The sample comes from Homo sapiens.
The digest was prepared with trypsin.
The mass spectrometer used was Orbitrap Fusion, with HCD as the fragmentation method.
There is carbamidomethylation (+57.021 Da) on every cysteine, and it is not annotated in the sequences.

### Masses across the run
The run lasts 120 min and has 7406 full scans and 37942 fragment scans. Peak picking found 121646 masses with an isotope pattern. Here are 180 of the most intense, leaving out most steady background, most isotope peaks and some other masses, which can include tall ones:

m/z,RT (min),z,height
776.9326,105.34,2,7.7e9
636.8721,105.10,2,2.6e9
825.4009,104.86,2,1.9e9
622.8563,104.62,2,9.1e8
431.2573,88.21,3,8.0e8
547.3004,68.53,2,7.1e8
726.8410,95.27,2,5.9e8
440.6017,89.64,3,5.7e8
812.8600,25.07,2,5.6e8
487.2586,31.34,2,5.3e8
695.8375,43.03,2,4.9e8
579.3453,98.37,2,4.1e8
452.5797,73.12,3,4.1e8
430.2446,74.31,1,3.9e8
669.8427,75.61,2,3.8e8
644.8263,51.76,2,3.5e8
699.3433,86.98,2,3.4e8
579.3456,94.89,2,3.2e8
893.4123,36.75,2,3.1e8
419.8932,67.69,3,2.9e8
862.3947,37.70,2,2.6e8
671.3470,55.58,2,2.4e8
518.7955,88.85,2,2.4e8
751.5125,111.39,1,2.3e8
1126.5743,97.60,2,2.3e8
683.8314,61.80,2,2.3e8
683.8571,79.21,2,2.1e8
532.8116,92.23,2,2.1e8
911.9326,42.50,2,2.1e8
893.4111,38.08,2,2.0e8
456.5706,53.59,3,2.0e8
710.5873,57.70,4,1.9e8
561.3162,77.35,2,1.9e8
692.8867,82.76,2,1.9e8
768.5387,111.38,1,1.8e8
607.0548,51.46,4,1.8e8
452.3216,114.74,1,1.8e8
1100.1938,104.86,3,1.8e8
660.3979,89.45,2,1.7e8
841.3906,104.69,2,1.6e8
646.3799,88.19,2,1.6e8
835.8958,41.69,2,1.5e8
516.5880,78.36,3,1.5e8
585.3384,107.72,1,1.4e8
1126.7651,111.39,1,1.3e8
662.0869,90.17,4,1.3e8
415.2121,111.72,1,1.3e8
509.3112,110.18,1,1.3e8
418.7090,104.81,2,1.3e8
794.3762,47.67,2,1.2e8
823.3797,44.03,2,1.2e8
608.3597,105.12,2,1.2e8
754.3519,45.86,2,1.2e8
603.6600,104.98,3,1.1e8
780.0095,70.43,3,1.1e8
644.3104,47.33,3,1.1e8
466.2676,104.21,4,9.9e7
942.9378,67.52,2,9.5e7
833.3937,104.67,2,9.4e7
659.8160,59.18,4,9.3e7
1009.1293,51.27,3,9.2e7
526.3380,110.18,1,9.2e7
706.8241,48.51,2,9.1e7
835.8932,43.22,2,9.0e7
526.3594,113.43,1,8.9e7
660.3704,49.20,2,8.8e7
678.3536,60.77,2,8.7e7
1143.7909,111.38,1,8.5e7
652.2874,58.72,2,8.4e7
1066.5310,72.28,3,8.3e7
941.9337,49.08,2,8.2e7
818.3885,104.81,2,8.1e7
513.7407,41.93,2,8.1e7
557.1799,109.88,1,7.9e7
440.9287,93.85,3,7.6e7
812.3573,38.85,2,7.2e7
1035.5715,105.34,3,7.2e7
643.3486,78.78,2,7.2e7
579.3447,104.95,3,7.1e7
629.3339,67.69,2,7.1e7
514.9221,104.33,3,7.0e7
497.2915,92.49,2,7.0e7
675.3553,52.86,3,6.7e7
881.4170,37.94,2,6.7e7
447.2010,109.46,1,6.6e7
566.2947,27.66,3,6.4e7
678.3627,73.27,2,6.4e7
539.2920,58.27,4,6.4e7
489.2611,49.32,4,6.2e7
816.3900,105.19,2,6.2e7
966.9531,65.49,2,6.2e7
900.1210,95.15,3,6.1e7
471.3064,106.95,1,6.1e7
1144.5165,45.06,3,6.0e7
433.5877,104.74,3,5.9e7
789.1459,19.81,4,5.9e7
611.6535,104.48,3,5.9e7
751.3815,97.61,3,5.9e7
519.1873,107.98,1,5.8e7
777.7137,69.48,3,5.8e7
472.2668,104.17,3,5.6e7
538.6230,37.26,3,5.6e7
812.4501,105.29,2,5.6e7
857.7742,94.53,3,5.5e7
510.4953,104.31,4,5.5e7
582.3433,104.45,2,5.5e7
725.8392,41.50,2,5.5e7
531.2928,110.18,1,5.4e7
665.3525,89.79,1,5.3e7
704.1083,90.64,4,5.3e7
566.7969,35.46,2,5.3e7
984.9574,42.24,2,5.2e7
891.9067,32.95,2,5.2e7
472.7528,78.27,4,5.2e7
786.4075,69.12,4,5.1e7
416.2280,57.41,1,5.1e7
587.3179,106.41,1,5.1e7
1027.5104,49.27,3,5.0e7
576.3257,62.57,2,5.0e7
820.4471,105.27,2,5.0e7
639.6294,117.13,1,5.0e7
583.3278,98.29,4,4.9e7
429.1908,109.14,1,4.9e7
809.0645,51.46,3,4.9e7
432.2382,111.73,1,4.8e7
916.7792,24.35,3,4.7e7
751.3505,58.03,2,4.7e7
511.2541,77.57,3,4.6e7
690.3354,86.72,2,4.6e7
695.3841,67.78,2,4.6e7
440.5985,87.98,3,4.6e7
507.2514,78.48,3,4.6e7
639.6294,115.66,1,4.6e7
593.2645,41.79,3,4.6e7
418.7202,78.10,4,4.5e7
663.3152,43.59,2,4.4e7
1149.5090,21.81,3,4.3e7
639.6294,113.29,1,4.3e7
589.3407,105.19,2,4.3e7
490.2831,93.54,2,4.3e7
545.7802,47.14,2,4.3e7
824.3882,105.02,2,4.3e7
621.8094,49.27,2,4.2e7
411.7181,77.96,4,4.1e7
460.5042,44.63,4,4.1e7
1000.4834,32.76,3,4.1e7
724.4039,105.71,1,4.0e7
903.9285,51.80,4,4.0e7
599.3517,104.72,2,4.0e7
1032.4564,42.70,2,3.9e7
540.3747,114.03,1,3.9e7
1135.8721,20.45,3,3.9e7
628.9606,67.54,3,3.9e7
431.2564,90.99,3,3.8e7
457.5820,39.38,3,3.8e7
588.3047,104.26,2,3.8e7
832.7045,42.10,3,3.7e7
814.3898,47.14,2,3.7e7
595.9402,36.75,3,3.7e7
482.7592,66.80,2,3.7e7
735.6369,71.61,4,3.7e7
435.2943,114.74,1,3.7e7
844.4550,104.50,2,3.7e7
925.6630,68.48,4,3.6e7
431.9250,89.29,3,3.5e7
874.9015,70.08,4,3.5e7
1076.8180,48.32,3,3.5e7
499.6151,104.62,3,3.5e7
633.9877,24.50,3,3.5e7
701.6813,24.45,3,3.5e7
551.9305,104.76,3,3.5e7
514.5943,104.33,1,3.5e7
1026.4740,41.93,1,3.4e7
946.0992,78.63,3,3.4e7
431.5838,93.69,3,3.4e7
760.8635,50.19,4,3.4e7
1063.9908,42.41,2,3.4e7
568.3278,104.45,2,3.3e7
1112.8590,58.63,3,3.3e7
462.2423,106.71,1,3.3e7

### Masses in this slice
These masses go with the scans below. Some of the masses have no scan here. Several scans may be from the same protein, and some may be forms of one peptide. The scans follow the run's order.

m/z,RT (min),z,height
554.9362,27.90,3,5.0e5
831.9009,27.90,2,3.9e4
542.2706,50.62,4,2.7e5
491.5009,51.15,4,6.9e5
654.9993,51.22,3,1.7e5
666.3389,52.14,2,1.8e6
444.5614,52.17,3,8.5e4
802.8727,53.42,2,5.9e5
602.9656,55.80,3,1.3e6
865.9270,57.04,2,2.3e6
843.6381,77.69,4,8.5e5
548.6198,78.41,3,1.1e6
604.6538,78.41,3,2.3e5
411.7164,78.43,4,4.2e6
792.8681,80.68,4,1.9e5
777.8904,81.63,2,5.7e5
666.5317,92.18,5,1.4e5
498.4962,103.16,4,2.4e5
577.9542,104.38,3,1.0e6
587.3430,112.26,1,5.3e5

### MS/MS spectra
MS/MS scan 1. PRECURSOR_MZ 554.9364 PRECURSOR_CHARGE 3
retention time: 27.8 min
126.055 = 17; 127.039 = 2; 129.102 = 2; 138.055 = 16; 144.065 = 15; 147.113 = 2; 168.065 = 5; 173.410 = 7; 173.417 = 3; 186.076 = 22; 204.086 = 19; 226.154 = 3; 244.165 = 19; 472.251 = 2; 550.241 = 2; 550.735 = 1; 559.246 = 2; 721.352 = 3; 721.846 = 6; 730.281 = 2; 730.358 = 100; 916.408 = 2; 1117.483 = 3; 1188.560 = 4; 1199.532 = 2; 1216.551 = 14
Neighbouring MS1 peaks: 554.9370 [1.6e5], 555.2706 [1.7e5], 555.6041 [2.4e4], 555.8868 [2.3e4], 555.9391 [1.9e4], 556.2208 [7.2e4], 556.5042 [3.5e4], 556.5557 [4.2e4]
Sequence: VRTDSNNENSVPK with O-linked sugar of composition HexNAc1 (+203.079 Da); the site is not settled, 0.90
Source protein: Xylosyltransferase 1 (XYLT1, Q86Y38)
What each peak is:
147.113 y1
244.165 y2
472.251 b4
916.408 b8
1117.483 b10
559.246 b10^2+
1216.551 b11
129.102 y1-H2O
226.154 y2-H2O
550.241 b10-H2O^2+
550.735 b10-NH3^2+
1199.532 b11-NH3
1188.560 a11
138.055 HexNAc fragment
144.065 HexNAc fragment
168.065 HexNAc-2H2O
186.076 HexNAc-H2O
204.086 HexNAc
730.358 Y0^2+

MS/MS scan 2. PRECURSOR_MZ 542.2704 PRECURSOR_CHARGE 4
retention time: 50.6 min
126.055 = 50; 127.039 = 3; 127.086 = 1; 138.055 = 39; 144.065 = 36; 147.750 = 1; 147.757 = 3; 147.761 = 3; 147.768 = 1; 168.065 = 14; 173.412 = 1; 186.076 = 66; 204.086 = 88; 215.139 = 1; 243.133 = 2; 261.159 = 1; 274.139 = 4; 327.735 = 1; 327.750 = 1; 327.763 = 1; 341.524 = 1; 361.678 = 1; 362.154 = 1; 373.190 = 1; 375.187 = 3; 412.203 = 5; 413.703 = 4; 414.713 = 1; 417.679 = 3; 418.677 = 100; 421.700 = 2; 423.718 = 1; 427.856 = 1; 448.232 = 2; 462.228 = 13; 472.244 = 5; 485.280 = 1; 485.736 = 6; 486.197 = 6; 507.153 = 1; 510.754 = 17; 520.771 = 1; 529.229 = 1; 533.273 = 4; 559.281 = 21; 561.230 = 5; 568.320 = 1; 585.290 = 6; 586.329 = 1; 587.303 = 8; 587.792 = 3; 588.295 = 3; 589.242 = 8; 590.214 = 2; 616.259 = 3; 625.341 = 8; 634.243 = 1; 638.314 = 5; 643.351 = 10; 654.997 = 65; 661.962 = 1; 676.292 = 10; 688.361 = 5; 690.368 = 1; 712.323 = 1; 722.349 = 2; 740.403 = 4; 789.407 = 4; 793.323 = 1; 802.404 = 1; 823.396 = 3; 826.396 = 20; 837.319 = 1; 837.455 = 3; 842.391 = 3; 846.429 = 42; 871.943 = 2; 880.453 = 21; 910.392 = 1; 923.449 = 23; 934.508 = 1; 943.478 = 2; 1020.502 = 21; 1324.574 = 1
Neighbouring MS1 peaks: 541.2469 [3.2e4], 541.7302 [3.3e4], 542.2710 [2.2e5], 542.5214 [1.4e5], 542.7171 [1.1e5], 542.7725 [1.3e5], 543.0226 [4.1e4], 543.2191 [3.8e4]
Sequence: RSAAVTGPPPPLSHCGR and O-linked sugar of composition HexNAc2 (+406.159 Da), position not fixed by the fragments, 0.90
Source protein: Protein smoothened (SMO, Q99835)
What each peak is:
529.229 y4
616.259 y5
826.396 y7
413.703 y7^2+
923.449 y8
462.228 y8^2+
1020.502 y9
510.754 y9^2+
559.281 y10^2+
373.190 y10^3+
587.792 y11^2+
638.314 y12^2+
802.404 y16^2+
485.280 b5
586.329 b6
643.351 b7
740.403 b8
837.455 b9
934.508 b10
712.323 y6-NH3
568.320 b6-H2O
625.341 b7-H2O
138.055 HexNAc fragment
144.065 HexNAc fragment
168.065 HexNAc-2H2O
186.076 HexNAc-H2O
204.086 HexNAc
587.303 Y0^3+
654.997 Y1^3+
880.453 Y0^2+
588.295 y11^2+ 13C

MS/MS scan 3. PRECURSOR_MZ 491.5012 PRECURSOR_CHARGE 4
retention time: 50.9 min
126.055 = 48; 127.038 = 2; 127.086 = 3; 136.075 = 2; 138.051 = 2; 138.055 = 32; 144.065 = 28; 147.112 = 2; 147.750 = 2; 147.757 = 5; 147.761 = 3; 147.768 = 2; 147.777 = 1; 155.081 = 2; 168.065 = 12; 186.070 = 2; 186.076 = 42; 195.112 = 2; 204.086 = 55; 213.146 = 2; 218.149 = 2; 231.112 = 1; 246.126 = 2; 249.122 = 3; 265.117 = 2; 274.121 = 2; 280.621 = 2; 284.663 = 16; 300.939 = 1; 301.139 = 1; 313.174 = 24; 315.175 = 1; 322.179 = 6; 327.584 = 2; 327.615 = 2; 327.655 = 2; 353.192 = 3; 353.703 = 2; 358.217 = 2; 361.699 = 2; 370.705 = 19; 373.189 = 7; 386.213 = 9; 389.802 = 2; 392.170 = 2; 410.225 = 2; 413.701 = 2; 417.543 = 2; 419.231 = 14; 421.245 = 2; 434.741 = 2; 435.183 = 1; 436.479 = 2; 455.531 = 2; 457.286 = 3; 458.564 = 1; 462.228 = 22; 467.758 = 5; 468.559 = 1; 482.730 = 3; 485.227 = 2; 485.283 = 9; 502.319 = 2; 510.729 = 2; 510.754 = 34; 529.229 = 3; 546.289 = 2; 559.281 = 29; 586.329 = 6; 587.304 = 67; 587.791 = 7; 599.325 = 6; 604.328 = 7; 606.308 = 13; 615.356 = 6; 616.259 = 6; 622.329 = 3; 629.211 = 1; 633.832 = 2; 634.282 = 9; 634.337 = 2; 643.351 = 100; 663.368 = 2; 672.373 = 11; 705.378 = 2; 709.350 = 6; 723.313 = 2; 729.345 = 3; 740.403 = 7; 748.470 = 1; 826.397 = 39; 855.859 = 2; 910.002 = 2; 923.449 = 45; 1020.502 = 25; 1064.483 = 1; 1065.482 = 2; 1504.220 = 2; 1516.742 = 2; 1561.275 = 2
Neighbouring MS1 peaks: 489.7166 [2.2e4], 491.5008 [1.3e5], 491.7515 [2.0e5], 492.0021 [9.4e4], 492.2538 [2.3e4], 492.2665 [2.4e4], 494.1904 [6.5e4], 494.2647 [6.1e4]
Sequence: RSAAVTGPPPPLSHCGR plus O-linked sugar of composition HexNAc1 (+203.079 Da), site not determined, 0.90
Source protein: Protein smoothened (SMO, Q99835)
What each peak is:
392.170 y3
529.229 y4
265.117 y4^2+
616.259 y5
729.345 y6
826.397 y7
413.701 y7^2+
923.449 y8
462.228 y8^2+
1020.502 y9
510.754 y9^2+
559.281 y10^2+
373.189 y10^3+
587.791 y11^2+
315.175 b3
386.213 b4
485.283 b5
586.329 b6
643.351 b7
322.179 b7^2+
740.403 b8
370.705 b8^2+
419.231 b9^2+
467.758 b10^2+
284.663 b6-H2O^2+
313.174 b7-H2O^2+
361.699 b8-H2O^2+
410.225 b9-H2O^2+
358.217 a4
457.286 a5
615.356 a7
138.055 HexNAc fragment
144.065 HexNAc fragment
168.065 HexNAc-2H2O
186.076 HexNAc-H2O
204.086 HexNAc
587.304 Y0^3+
127.086 internal GP-CO
155.081 internal GP
195.112 internal PP

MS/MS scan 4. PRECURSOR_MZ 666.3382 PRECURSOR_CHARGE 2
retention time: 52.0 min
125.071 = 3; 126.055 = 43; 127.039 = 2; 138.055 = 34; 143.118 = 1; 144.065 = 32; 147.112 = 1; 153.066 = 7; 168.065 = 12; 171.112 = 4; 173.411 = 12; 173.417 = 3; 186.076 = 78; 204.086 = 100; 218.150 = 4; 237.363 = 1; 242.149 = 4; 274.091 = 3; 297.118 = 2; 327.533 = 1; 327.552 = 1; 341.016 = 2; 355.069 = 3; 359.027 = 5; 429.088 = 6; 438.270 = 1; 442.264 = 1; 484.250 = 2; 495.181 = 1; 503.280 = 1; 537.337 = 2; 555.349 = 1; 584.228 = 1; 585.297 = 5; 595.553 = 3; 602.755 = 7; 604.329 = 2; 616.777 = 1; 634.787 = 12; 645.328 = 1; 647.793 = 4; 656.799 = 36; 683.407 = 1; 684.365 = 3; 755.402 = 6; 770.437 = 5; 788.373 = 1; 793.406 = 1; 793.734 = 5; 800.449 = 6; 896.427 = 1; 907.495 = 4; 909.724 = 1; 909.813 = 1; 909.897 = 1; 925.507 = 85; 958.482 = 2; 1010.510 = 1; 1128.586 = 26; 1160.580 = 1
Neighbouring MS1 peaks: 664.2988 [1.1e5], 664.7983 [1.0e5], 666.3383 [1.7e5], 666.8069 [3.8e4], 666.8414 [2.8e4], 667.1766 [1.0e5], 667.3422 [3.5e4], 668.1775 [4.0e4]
Sequence: AVAVTLQSH plus O-linked sugar of composition HexNAc2 (+406.159 Da), site not determined, 0.90
Source protein: Protein YIPF3 (YIPF3, Q9GZM5)
What each peak is:
484.250 y4
585.297 y5
684.365 y6
755.402 y7
171.112 b2
242.149 b3
442.264 b5
555.349 b6
683.407 b7
770.437 b8
537.337 b6-H2O
143.118 a2
138.055 HexNAc fragment
144.065 HexNAc fragment
168.065 HexNAc-2H2O
186.076 HexNAc-H2O
204.086 HexNAc
925.507 Y0
1128.586 Y1

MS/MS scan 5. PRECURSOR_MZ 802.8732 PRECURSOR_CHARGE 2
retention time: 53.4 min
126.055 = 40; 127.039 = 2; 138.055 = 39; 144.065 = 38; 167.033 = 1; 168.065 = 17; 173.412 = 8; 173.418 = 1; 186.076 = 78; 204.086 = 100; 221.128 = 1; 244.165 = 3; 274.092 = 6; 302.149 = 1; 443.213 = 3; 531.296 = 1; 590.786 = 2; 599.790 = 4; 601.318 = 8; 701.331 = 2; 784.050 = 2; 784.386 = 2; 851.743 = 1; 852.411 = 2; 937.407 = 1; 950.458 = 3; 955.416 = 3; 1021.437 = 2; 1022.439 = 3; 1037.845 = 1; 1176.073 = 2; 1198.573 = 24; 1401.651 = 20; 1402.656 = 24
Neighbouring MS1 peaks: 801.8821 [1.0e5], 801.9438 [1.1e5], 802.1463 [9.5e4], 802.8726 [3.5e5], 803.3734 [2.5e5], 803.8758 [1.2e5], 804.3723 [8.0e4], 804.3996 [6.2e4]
Sequence: no reliable match

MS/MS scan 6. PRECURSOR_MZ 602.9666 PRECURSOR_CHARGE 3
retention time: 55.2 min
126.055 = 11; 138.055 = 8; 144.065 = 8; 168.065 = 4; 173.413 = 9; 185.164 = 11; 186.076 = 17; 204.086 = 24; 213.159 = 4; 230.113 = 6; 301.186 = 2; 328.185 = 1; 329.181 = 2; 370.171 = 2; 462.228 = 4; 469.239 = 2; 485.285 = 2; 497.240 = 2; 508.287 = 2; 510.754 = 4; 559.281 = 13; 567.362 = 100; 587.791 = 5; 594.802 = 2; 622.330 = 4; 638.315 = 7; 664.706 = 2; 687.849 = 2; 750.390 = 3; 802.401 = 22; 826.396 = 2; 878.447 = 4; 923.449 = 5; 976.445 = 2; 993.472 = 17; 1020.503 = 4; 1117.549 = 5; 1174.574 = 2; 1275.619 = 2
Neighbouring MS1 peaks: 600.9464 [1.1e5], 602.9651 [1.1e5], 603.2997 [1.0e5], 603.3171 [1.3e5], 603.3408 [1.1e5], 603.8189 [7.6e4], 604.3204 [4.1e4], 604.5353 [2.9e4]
Sequence: SAAVTGPPPPLSHCGR + O-linked sugar of composition HexNAc1 (+203.079 Da) (site open), 0.90
Source protein: Protein smoothened (SMO, Q99835)
What each peak is:
826.396 y7
923.449 y8
462.228 y8^2+
1020.503 y9
510.754 y9^2+
1117.549 y10
559.281 y10^2+
1174.574 y11
587.791 y11^2+
1275.619 y12
638.315 y12^2+
687.849 y13^2+
230.113 b3
329.181 b4
469.239 b6-H2O
301.186 a4
138.055 HexNAc fragment
144.065 HexNAc fragment
168.065 HexNAc-2H2O
186.076 HexNAc-H2O
204.086 HexNAc
802.401 Y0^2+

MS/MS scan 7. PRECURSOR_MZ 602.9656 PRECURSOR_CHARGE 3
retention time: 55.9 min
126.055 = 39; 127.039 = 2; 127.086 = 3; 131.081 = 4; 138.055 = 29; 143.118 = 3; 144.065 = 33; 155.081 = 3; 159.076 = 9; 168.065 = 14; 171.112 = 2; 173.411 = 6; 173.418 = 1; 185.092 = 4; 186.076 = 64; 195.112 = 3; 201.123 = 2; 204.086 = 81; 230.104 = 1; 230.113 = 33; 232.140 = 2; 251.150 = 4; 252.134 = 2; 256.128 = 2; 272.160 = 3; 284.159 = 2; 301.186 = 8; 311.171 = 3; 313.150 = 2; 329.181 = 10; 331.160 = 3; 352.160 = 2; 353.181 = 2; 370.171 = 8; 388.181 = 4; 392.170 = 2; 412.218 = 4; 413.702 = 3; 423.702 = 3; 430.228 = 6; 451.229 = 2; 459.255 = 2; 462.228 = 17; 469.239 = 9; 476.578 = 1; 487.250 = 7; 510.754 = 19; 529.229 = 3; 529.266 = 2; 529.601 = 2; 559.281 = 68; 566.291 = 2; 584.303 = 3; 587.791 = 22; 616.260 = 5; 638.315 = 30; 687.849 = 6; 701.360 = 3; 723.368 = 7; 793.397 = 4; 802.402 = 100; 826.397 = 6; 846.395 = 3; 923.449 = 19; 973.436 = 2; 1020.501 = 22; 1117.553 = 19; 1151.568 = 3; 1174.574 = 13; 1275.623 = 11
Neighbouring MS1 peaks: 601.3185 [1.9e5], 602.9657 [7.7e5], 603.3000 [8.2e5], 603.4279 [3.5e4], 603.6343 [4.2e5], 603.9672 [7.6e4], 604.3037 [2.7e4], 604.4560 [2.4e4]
Sequence: SAAVTGPPPPLSHCGR and O-linked sugar of composition HexNAc1 (+203.079 Da), position not fixed by the fragments, 0.90
Source protein: Protein smoothened (SMO, Q99835)
What each peak is:
232.140 y2
392.170 y3
529.229 y4
616.260 y5
826.397 y7
413.702 y7^2+
923.449 y8
462.228 y8^2+
1020.501 y9
510.754 y9^2+
1117.553 y10
559.281 y10^2+
1174.574 y11
587.791 y11^2+
1275.623 y12
638.315 y12^2+
687.849 y13^2+
723.368 y14^2+
159.076 b2
230.113 b3
329.181 b4
430.228 b5
487.250 b6
584.303 b7
311.171 b4-H2O
412.218 b5-H2O
469.239 b6-H2O
566.291 b7-H2O
131.081 a2
301.186 a4
459.255 a6
138.055 HexNAc fragment
144.065 HexNAc fragment
168.065 HexNAc-2H2O
186.076 HexNAc-H2O
204.086 HexNAc
802.402 Y0^2+
127.086 internal GP-CO
143.118 internal AV-CO
155.081 internal GP
171.112 internal AV
195.112 internal PP
201.123 internal VT
252.134 internal GPP
256.128 internal TGP
272.160 internal AVT
353.181 internal TGPP

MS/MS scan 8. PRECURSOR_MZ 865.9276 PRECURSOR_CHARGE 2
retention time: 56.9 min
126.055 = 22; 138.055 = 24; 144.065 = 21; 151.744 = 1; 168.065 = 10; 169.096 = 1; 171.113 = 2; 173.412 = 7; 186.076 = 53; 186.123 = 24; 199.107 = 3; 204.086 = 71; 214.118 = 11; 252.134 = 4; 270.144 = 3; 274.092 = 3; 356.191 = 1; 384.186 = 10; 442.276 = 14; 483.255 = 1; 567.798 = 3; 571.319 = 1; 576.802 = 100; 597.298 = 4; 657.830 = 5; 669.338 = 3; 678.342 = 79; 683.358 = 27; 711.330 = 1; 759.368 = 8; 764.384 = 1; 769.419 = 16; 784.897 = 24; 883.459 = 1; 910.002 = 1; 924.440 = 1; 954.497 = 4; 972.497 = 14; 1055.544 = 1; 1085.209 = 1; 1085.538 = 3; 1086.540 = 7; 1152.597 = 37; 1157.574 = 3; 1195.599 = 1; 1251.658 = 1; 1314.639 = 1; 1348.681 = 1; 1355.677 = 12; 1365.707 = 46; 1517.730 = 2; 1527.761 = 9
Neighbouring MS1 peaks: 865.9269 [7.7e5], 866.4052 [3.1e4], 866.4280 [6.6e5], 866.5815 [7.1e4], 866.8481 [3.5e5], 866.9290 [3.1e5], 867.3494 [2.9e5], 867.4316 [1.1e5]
Sequence: NVPTANPTEPGIR plus O-linked sugar of composition HexNAc1Hex1 (+365.132 Da), site not determined, 0.90
Source protein: Neurexin-3 (NRXN3, Q9Y4C0)
What each peak is:
442.276 y4
571.319 y5
769.419 y7
883.459 y8
954.497 y9
1055.544 y10
1152.597 y11
576.802 y11^2+
1251.658 y12
214.118 b2
483.255 b5
597.298 b6
924.440 b9
567.798 y11-H2O^2+
186.123 a2
138.055 HexNAc fragment
144.065 HexNAc fragment
168.065 HexNAc-2H2O
186.076 HexNAc-H2O
204.086 HexNAc
683.358 Y0^2+
784.897 Y1^2+
1365.707 Y0
171.113 internal GI
199.107 internal PT
252.134 internal PTA-H2O
270.144 internal PTA
384.186 internal PTAN

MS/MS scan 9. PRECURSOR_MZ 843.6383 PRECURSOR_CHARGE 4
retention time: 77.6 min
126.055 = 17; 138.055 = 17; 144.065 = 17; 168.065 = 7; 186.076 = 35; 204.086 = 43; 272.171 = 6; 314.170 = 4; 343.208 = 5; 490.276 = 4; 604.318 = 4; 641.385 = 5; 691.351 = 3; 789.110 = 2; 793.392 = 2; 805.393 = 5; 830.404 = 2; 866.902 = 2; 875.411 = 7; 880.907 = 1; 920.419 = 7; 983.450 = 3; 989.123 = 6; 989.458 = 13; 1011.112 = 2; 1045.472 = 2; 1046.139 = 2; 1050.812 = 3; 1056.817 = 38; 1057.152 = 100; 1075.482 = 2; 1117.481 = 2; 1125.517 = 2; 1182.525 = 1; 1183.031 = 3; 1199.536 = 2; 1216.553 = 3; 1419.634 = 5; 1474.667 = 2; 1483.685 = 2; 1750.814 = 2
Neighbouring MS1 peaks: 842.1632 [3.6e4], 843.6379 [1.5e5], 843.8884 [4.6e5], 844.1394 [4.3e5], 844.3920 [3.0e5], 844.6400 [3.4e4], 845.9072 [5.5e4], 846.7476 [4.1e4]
Sequence: unassigned

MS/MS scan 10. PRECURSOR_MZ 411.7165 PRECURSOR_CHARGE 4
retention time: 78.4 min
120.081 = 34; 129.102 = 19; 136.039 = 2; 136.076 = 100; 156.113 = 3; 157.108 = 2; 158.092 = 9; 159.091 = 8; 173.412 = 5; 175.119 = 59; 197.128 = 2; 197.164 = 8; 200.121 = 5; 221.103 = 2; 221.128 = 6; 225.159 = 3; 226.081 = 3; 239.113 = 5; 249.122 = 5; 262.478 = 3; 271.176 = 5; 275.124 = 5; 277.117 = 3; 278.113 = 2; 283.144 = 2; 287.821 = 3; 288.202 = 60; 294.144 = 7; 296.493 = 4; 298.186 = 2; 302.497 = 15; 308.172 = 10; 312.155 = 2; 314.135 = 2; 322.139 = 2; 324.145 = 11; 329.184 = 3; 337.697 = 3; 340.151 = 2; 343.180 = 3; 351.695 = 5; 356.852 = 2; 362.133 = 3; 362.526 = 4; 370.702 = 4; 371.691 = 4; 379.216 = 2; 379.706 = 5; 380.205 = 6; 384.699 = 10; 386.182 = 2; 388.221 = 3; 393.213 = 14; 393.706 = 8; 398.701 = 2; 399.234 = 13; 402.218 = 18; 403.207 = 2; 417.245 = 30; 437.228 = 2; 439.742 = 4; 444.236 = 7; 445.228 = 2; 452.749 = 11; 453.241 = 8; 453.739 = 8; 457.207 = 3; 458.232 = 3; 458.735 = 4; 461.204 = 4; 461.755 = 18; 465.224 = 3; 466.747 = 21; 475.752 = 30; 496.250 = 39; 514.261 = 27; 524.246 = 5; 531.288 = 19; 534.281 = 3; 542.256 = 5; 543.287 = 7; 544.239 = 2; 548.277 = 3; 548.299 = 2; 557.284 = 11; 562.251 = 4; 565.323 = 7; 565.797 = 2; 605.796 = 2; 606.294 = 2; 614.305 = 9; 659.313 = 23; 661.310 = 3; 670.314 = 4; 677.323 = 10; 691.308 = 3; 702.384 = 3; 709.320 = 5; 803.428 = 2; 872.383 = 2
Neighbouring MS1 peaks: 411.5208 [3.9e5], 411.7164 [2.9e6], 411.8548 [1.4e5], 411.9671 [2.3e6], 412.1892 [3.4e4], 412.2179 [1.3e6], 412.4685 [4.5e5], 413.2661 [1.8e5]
Sequence: KIWHHTFYNELR, 0.99
Source protein: Actin, cytoplasmic 2 (ACTG1, P63261) (or a close relative)
What each peak is:
175.119 y1
288.202 y2
417.245 y3
531.288 y4
565.323 b4
702.384 b5
351.695 b5^2+
803.428 b6
402.218 b6^2+
475.752 b7^2+
557.284 b8^2+
614.305 b9^2+
157.108 y1-H2O
158.092 y1-NH3
271.176 y2-NH3
399.234 y3-H2O
200.121 y3-H2O^2+
514.261 y4-NH3
677.323 y5-NH3
225.159 b2-NH3
548.299 b4-NH3
343.180 b5-NH3^2+
393.213 b6-H2O^2+
393.706 b6-NH3^2+
466.747 b7-H2O^2+
548.277 b8-H2O^2+
605.796 b9-NH3^2+
670.314 b10-NH3^2+
221.103 internal HT-H2O
221.128 internal TF-CO
239.113 internal HT
249.122 internal TF
275.124 internal HH
278.113 internal YN
324.145 internal WH
386.182 internal HTF
437.228 internal IWH
461.204 internal WHH
562.251 internal WHHT
120.081 immonium F
136.076 immonium Y
159.091 immonium W
606.294 b9-NH3^2+ 13C

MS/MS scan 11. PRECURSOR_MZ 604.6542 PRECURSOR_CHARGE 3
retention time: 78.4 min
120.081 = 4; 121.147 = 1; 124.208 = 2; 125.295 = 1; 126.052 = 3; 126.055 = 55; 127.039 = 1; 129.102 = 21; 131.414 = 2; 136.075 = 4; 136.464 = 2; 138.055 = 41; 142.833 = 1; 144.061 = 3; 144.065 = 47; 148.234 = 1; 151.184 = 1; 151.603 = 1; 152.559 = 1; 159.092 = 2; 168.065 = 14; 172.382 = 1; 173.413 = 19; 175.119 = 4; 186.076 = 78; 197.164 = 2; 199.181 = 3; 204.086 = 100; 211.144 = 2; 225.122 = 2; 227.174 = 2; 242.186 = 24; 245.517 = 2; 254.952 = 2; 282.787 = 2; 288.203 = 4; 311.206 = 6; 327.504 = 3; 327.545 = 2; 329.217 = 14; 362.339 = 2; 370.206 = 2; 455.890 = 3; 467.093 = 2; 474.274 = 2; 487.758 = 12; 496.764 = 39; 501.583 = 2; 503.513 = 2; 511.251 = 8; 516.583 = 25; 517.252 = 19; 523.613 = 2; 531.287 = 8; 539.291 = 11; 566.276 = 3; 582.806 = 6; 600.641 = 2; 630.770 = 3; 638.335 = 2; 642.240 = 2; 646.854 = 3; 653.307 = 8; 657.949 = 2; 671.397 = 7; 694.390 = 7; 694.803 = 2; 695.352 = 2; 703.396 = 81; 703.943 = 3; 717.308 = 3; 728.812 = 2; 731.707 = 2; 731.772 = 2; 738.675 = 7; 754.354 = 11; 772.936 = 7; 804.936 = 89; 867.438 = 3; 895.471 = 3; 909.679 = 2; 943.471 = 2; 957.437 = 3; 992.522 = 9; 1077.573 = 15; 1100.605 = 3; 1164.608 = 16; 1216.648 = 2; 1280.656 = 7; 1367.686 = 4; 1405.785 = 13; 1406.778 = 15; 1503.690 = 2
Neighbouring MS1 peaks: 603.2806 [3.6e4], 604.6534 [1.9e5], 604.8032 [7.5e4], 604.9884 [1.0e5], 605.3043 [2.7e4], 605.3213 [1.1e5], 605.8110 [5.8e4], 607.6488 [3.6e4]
Sequence: LKSPLITSPM(+15.99)FR with O-linked sugar of composition HexNAc2 (+406.159 Da) (unlocalised), 0.90
Source protein: Neurexin-3 (NRXN3, Q9Y4C0)
What each peak is:
175.119 y1
566.276 y4
653.307 y5
754.354 y6
867.438 y7
1077.573 y9
539.291 y9^2+
1164.608 y10
582.806 y10^2+
646.854 y11^2+
242.186 b2
329.217 b3
1100.605 y10-CH4SO
638.335 y11-NH3^2+
311.206 b3-H2O
138.055 HexNAc fragment
144.065 HexNAc fragment
168.065 HexNAc-2H2O
186.076 HexNAc-H2O
204.086 HexNAc
703.396 Y0^2+
804.936 Y1^2+
1405.785 Y0
199.181 internal LI-CO
211.144 internal PL
227.174 internal LI
120.081 immonium F
1406.778 Y0 13C

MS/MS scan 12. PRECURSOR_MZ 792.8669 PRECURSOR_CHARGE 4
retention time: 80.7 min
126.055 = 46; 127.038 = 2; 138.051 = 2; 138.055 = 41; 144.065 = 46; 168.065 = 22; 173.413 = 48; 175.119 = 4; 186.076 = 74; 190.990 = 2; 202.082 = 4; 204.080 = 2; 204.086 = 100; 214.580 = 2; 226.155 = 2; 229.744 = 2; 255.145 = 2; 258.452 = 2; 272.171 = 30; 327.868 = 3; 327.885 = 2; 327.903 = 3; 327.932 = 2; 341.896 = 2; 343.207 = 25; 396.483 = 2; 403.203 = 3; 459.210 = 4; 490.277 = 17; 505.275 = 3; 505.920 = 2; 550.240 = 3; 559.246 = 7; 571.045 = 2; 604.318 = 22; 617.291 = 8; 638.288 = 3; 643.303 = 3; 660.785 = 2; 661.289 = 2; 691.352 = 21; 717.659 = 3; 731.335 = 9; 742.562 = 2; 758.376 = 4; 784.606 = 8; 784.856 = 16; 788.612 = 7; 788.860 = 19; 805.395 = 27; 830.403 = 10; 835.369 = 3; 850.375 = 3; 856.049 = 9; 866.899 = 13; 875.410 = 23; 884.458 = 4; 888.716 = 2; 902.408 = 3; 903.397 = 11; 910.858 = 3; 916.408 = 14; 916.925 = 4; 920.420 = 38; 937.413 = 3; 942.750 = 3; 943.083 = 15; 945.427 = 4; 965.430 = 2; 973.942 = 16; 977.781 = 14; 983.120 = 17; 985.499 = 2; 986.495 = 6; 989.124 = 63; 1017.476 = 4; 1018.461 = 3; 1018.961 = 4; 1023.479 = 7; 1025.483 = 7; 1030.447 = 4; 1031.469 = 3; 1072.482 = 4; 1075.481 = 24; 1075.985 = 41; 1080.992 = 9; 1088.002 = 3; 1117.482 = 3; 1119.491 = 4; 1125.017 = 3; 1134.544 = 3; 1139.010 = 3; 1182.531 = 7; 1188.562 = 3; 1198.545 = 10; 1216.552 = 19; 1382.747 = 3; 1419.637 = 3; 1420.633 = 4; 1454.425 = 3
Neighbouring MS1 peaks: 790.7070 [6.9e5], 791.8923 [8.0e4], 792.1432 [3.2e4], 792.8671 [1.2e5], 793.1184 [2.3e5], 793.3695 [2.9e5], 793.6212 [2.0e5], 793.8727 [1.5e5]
Sequence: VRTDSNNENSVPKDFENVDNSNFAPR, carrying O-linked sugar of composition HexNAc1 (+203.079 Da) at an undetermined site, 0.90
Source protein: Xylosyltransferase 1 (XYLT1, Q86Y38)
What each peak is:
175.119 y1
272.171 y2
343.207 y3
490.277 y4
604.318 y5
691.352 y6
805.395 y7
403.203 y7^2+
920.420 y8
875.410 y15^2+
1025.483 y18^2+
916.408 b8
1030.447 b9
1117.482 b10
559.246 b10^2+
1216.552 b11
916.925 b16^2+
973.942 b17^2+
1023.479 b18^2+
1080.992 b19^2+
255.145 y2-NH3
902.408 y8-H2O
903.397 y8-NH3
866.899 y15-NH3^2+
550.240 b10-H2O^2+
1198.545 b11-H2O
965.430 b17-NH3^2+
1072.482 b19-NH3^2+
1188.562 a11
138.055 HexNAc fragment
144.065 HexNAc fragment
168.065 HexNAc-2H2O
186.076 HexNAc-H2O
204.086 HexNAc
989.124 Y0^3+
202.082 internal SN
226.155 internal PK
617.291 internal PKDFE
731.335 internal PKDFEN

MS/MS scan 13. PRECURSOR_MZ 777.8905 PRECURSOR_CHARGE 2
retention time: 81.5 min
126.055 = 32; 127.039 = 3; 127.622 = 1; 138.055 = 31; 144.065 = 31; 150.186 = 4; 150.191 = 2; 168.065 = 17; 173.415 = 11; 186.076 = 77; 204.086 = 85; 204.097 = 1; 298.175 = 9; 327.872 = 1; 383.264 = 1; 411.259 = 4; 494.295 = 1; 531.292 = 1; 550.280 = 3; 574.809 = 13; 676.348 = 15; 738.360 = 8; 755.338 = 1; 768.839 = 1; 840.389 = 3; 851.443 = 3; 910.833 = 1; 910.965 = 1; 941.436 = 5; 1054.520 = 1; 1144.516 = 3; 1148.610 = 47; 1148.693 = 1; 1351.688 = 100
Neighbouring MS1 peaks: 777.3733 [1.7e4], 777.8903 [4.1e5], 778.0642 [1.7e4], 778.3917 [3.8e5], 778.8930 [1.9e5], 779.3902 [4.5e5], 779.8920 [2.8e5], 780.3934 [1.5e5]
Sequence: SPLITSPMFR plus O-linked sugar of composition HexNAc2 (+406.159 Da), site not determined, 0.90
Source protein: Neurexin-3 (NRXN3, Q9Y4C0)
What each peak is:
550.280 y4
738.360 y6
851.443 y7
531.292 y9^2+
298.175 b3
411.259 b4
494.295 b5-H2O
383.264 a4
138.055 HexNAc fragment
144.065 HexNAc fragment
168.065 HexNAc-2H2O
186.076 HexNAc-H2O
204.086 HexNAc
574.809 Y0^2+
676.348 Y1^2+
1148.610 Y0
1351.688 Y1

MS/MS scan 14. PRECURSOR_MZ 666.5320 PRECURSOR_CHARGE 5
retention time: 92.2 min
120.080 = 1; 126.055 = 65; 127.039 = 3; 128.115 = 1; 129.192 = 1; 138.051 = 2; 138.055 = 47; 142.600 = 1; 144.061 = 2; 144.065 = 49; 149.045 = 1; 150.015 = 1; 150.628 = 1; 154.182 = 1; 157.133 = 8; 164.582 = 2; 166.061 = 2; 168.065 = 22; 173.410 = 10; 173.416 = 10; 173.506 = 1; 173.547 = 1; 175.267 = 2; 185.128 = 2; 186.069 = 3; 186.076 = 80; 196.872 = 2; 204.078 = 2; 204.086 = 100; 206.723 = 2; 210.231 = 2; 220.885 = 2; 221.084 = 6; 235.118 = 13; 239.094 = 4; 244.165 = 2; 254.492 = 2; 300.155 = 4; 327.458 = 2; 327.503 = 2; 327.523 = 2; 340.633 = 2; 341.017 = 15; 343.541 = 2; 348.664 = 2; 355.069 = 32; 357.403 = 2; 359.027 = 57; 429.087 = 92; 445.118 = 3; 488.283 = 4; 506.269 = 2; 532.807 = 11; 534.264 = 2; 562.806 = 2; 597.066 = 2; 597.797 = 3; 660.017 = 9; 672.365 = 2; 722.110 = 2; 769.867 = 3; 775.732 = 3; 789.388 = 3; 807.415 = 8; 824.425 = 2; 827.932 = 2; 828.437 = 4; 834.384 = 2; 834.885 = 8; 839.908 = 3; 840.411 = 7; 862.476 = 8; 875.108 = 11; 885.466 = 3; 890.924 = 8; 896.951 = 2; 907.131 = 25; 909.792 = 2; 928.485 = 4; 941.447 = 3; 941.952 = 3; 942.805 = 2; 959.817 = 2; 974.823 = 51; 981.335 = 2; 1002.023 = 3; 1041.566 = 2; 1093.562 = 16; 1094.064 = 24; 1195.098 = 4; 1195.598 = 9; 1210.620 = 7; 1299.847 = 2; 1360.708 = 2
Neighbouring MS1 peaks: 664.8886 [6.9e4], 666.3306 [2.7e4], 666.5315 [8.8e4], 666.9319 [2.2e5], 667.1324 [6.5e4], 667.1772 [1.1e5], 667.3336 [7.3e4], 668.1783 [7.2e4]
Sequence: unknown

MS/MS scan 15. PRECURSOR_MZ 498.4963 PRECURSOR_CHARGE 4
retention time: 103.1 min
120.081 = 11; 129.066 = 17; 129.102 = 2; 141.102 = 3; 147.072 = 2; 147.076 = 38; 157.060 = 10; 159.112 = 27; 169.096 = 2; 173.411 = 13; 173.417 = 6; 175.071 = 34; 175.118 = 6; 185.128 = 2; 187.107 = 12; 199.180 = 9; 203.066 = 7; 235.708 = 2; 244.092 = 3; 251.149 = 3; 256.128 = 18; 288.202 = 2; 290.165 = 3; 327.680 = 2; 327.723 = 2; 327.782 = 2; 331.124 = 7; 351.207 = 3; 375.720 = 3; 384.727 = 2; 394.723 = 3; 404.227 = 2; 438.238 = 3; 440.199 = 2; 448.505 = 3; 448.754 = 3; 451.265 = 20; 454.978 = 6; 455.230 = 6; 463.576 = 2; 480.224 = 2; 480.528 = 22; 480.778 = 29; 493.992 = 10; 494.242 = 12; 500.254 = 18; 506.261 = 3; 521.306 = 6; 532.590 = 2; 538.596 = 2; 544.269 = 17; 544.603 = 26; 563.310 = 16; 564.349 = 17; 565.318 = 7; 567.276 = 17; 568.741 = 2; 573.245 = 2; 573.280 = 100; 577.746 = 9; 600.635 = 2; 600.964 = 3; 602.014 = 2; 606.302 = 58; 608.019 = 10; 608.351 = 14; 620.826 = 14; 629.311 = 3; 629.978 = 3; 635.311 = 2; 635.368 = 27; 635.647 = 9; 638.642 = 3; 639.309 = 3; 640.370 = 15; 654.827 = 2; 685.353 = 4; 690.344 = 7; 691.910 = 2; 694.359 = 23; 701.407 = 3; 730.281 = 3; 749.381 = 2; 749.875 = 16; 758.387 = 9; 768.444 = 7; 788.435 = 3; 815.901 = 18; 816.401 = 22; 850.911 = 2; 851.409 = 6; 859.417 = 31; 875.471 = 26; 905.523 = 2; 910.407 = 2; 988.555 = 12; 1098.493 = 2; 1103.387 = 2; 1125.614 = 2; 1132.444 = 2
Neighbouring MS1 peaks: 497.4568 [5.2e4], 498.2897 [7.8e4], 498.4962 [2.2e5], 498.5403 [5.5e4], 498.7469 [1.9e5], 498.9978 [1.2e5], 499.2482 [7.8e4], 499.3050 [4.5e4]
Sequence: SSVSDQFDHLSSHLYLR, 0.99
Source protein: Spatacsin (SPG11, Q96JI7)
What each peak is:
175.118 y1
288.202 y2
451.265 y3
564.349 y4
701.407 y5
351.207 y5^2+
788.435 y6
394.723 y6^2+
875.471 y7
438.238 y7^2+
988.555 y8
1125.614 y9
563.310 y9^2+
620.826 y10^2+
694.359 y11^2+
758.387 y12^2+
815.901 y13^2+
544.269 y13^3+
859.417 y14^2+
573.280 y14^3+
606.302 y15^3+
454.978 y15^4+
635.311 y16^3+
175.071 b2
685.353 y11-H2O^2+
749.381 y12-H2O^2+
749.875 y12-NH3^2+
850.911 y14-NH3^2+
157.060 b2-H2O
256.128 b3-H2O
147.076 a2
493.992 precursor-H2O^4+
494.242 precursor-NH3^4+
159.112 internal SV-CO
169.096 internal SV-H2O
187.107 internal SV
203.066 internal SD
244.092 internal DQ
251.149 internal HL
331.124 internal SDQ
120.081 immonium F
455.230 y15^4+ 13C
544.603 y13^3+ 13C
816.401 y13^2+ 13C

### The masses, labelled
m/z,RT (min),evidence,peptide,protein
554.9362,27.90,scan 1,"VRTDSNNENSVPK, carrying O-linked sugar of composition HexNAc1 (+203.079 Da) at an undetermined site",XYLT1
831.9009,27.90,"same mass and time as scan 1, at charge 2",VRTDSNNENSVPK with O-linked sugar of composition HexNAc1 (+203.079 Da) (unlocalised),XYLT1
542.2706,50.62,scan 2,"RSAAVTGPPPPLSHCGR and O-linked sugar of composition HexNAc2 (+406.159 Da), position not fixed by the fragments",SMO
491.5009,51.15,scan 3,RSAAVTGPPPPLSHCGR + O-linked sugar of composition HexNAc1 (+203.079 Da) (site open),SMO
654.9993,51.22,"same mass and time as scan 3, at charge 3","RSAAVTGPPPPLSHCGR plus O-linked sugar of composition HexNAc1 (+203.079 Da), site not determined",SMO
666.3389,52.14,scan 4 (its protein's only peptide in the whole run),"AVAVTLQSH plus O-linked sugar of composition HexNAc2 (+406.159 Da), site not determined",YIPF3 (rests on one peptide)
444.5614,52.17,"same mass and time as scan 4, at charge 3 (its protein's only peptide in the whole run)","AVAVTLQSH plus O-linked sugar of composition HexNAc2 (+406.159 Da), site not determined",YIPF3 (rests on one peptide)
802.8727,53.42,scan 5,unknown,-
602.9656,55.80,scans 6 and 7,"SAAVTGPPPPLSHCGR, carrying O-linked sugar of composition HexNAc1 (+203.079 Da) at an undetermined site",SMO
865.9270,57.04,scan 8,NVPTANPTEPGIR with O-linked sugar of composition HexNAc1Hex1 (+365.132 Da); the site is not settled,NRXN3
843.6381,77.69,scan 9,unknown,-
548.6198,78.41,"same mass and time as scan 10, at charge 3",KIWHHTFYNELR,ACTG1 (or a close relative)
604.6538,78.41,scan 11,LKSPLITSPM(+15.99)FR with O-linked sugar of composition HexNAc2 (+406.159 Da) (unlocalised),NRXN3
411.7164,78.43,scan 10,KIWHHTFYNELR,ACTG1 (or a close relative)
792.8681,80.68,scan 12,"VRTDSNNENSVPKDFENVDNSNFAPR, carrying O-linked sugar of composition HexNAc1 (+203.079 Da) at an undetermined site",XYLT1
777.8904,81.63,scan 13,"SPLITSPMFR plus O-linked sugar of composition HexNAc2 (+406.159 Da), site not determined",NRXN3
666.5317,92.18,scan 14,unknown,-
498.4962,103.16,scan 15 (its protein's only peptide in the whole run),SSVSDQFDHLSSHLYLR,SPG11 (rests on one peptide)
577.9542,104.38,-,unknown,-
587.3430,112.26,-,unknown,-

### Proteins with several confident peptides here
- Scans 1 and 12: 2 peptides of Xylosyltransferase 1 (XYLT1, Q86Y38). These scans cover residues 146-171 of its 959 residues.
- Scans 2, 3, 6 and 7: 2 peptides of Protein smoothened (SMO, Q99835). These scans cover residues 50-66 of its 787 residues.
- Scans 8, 11 and 13: 3 peptides of Neurexin-3 (NRXN3, Q9Y4C0). These scans cover residues 1528-1552 of its 1643 residues.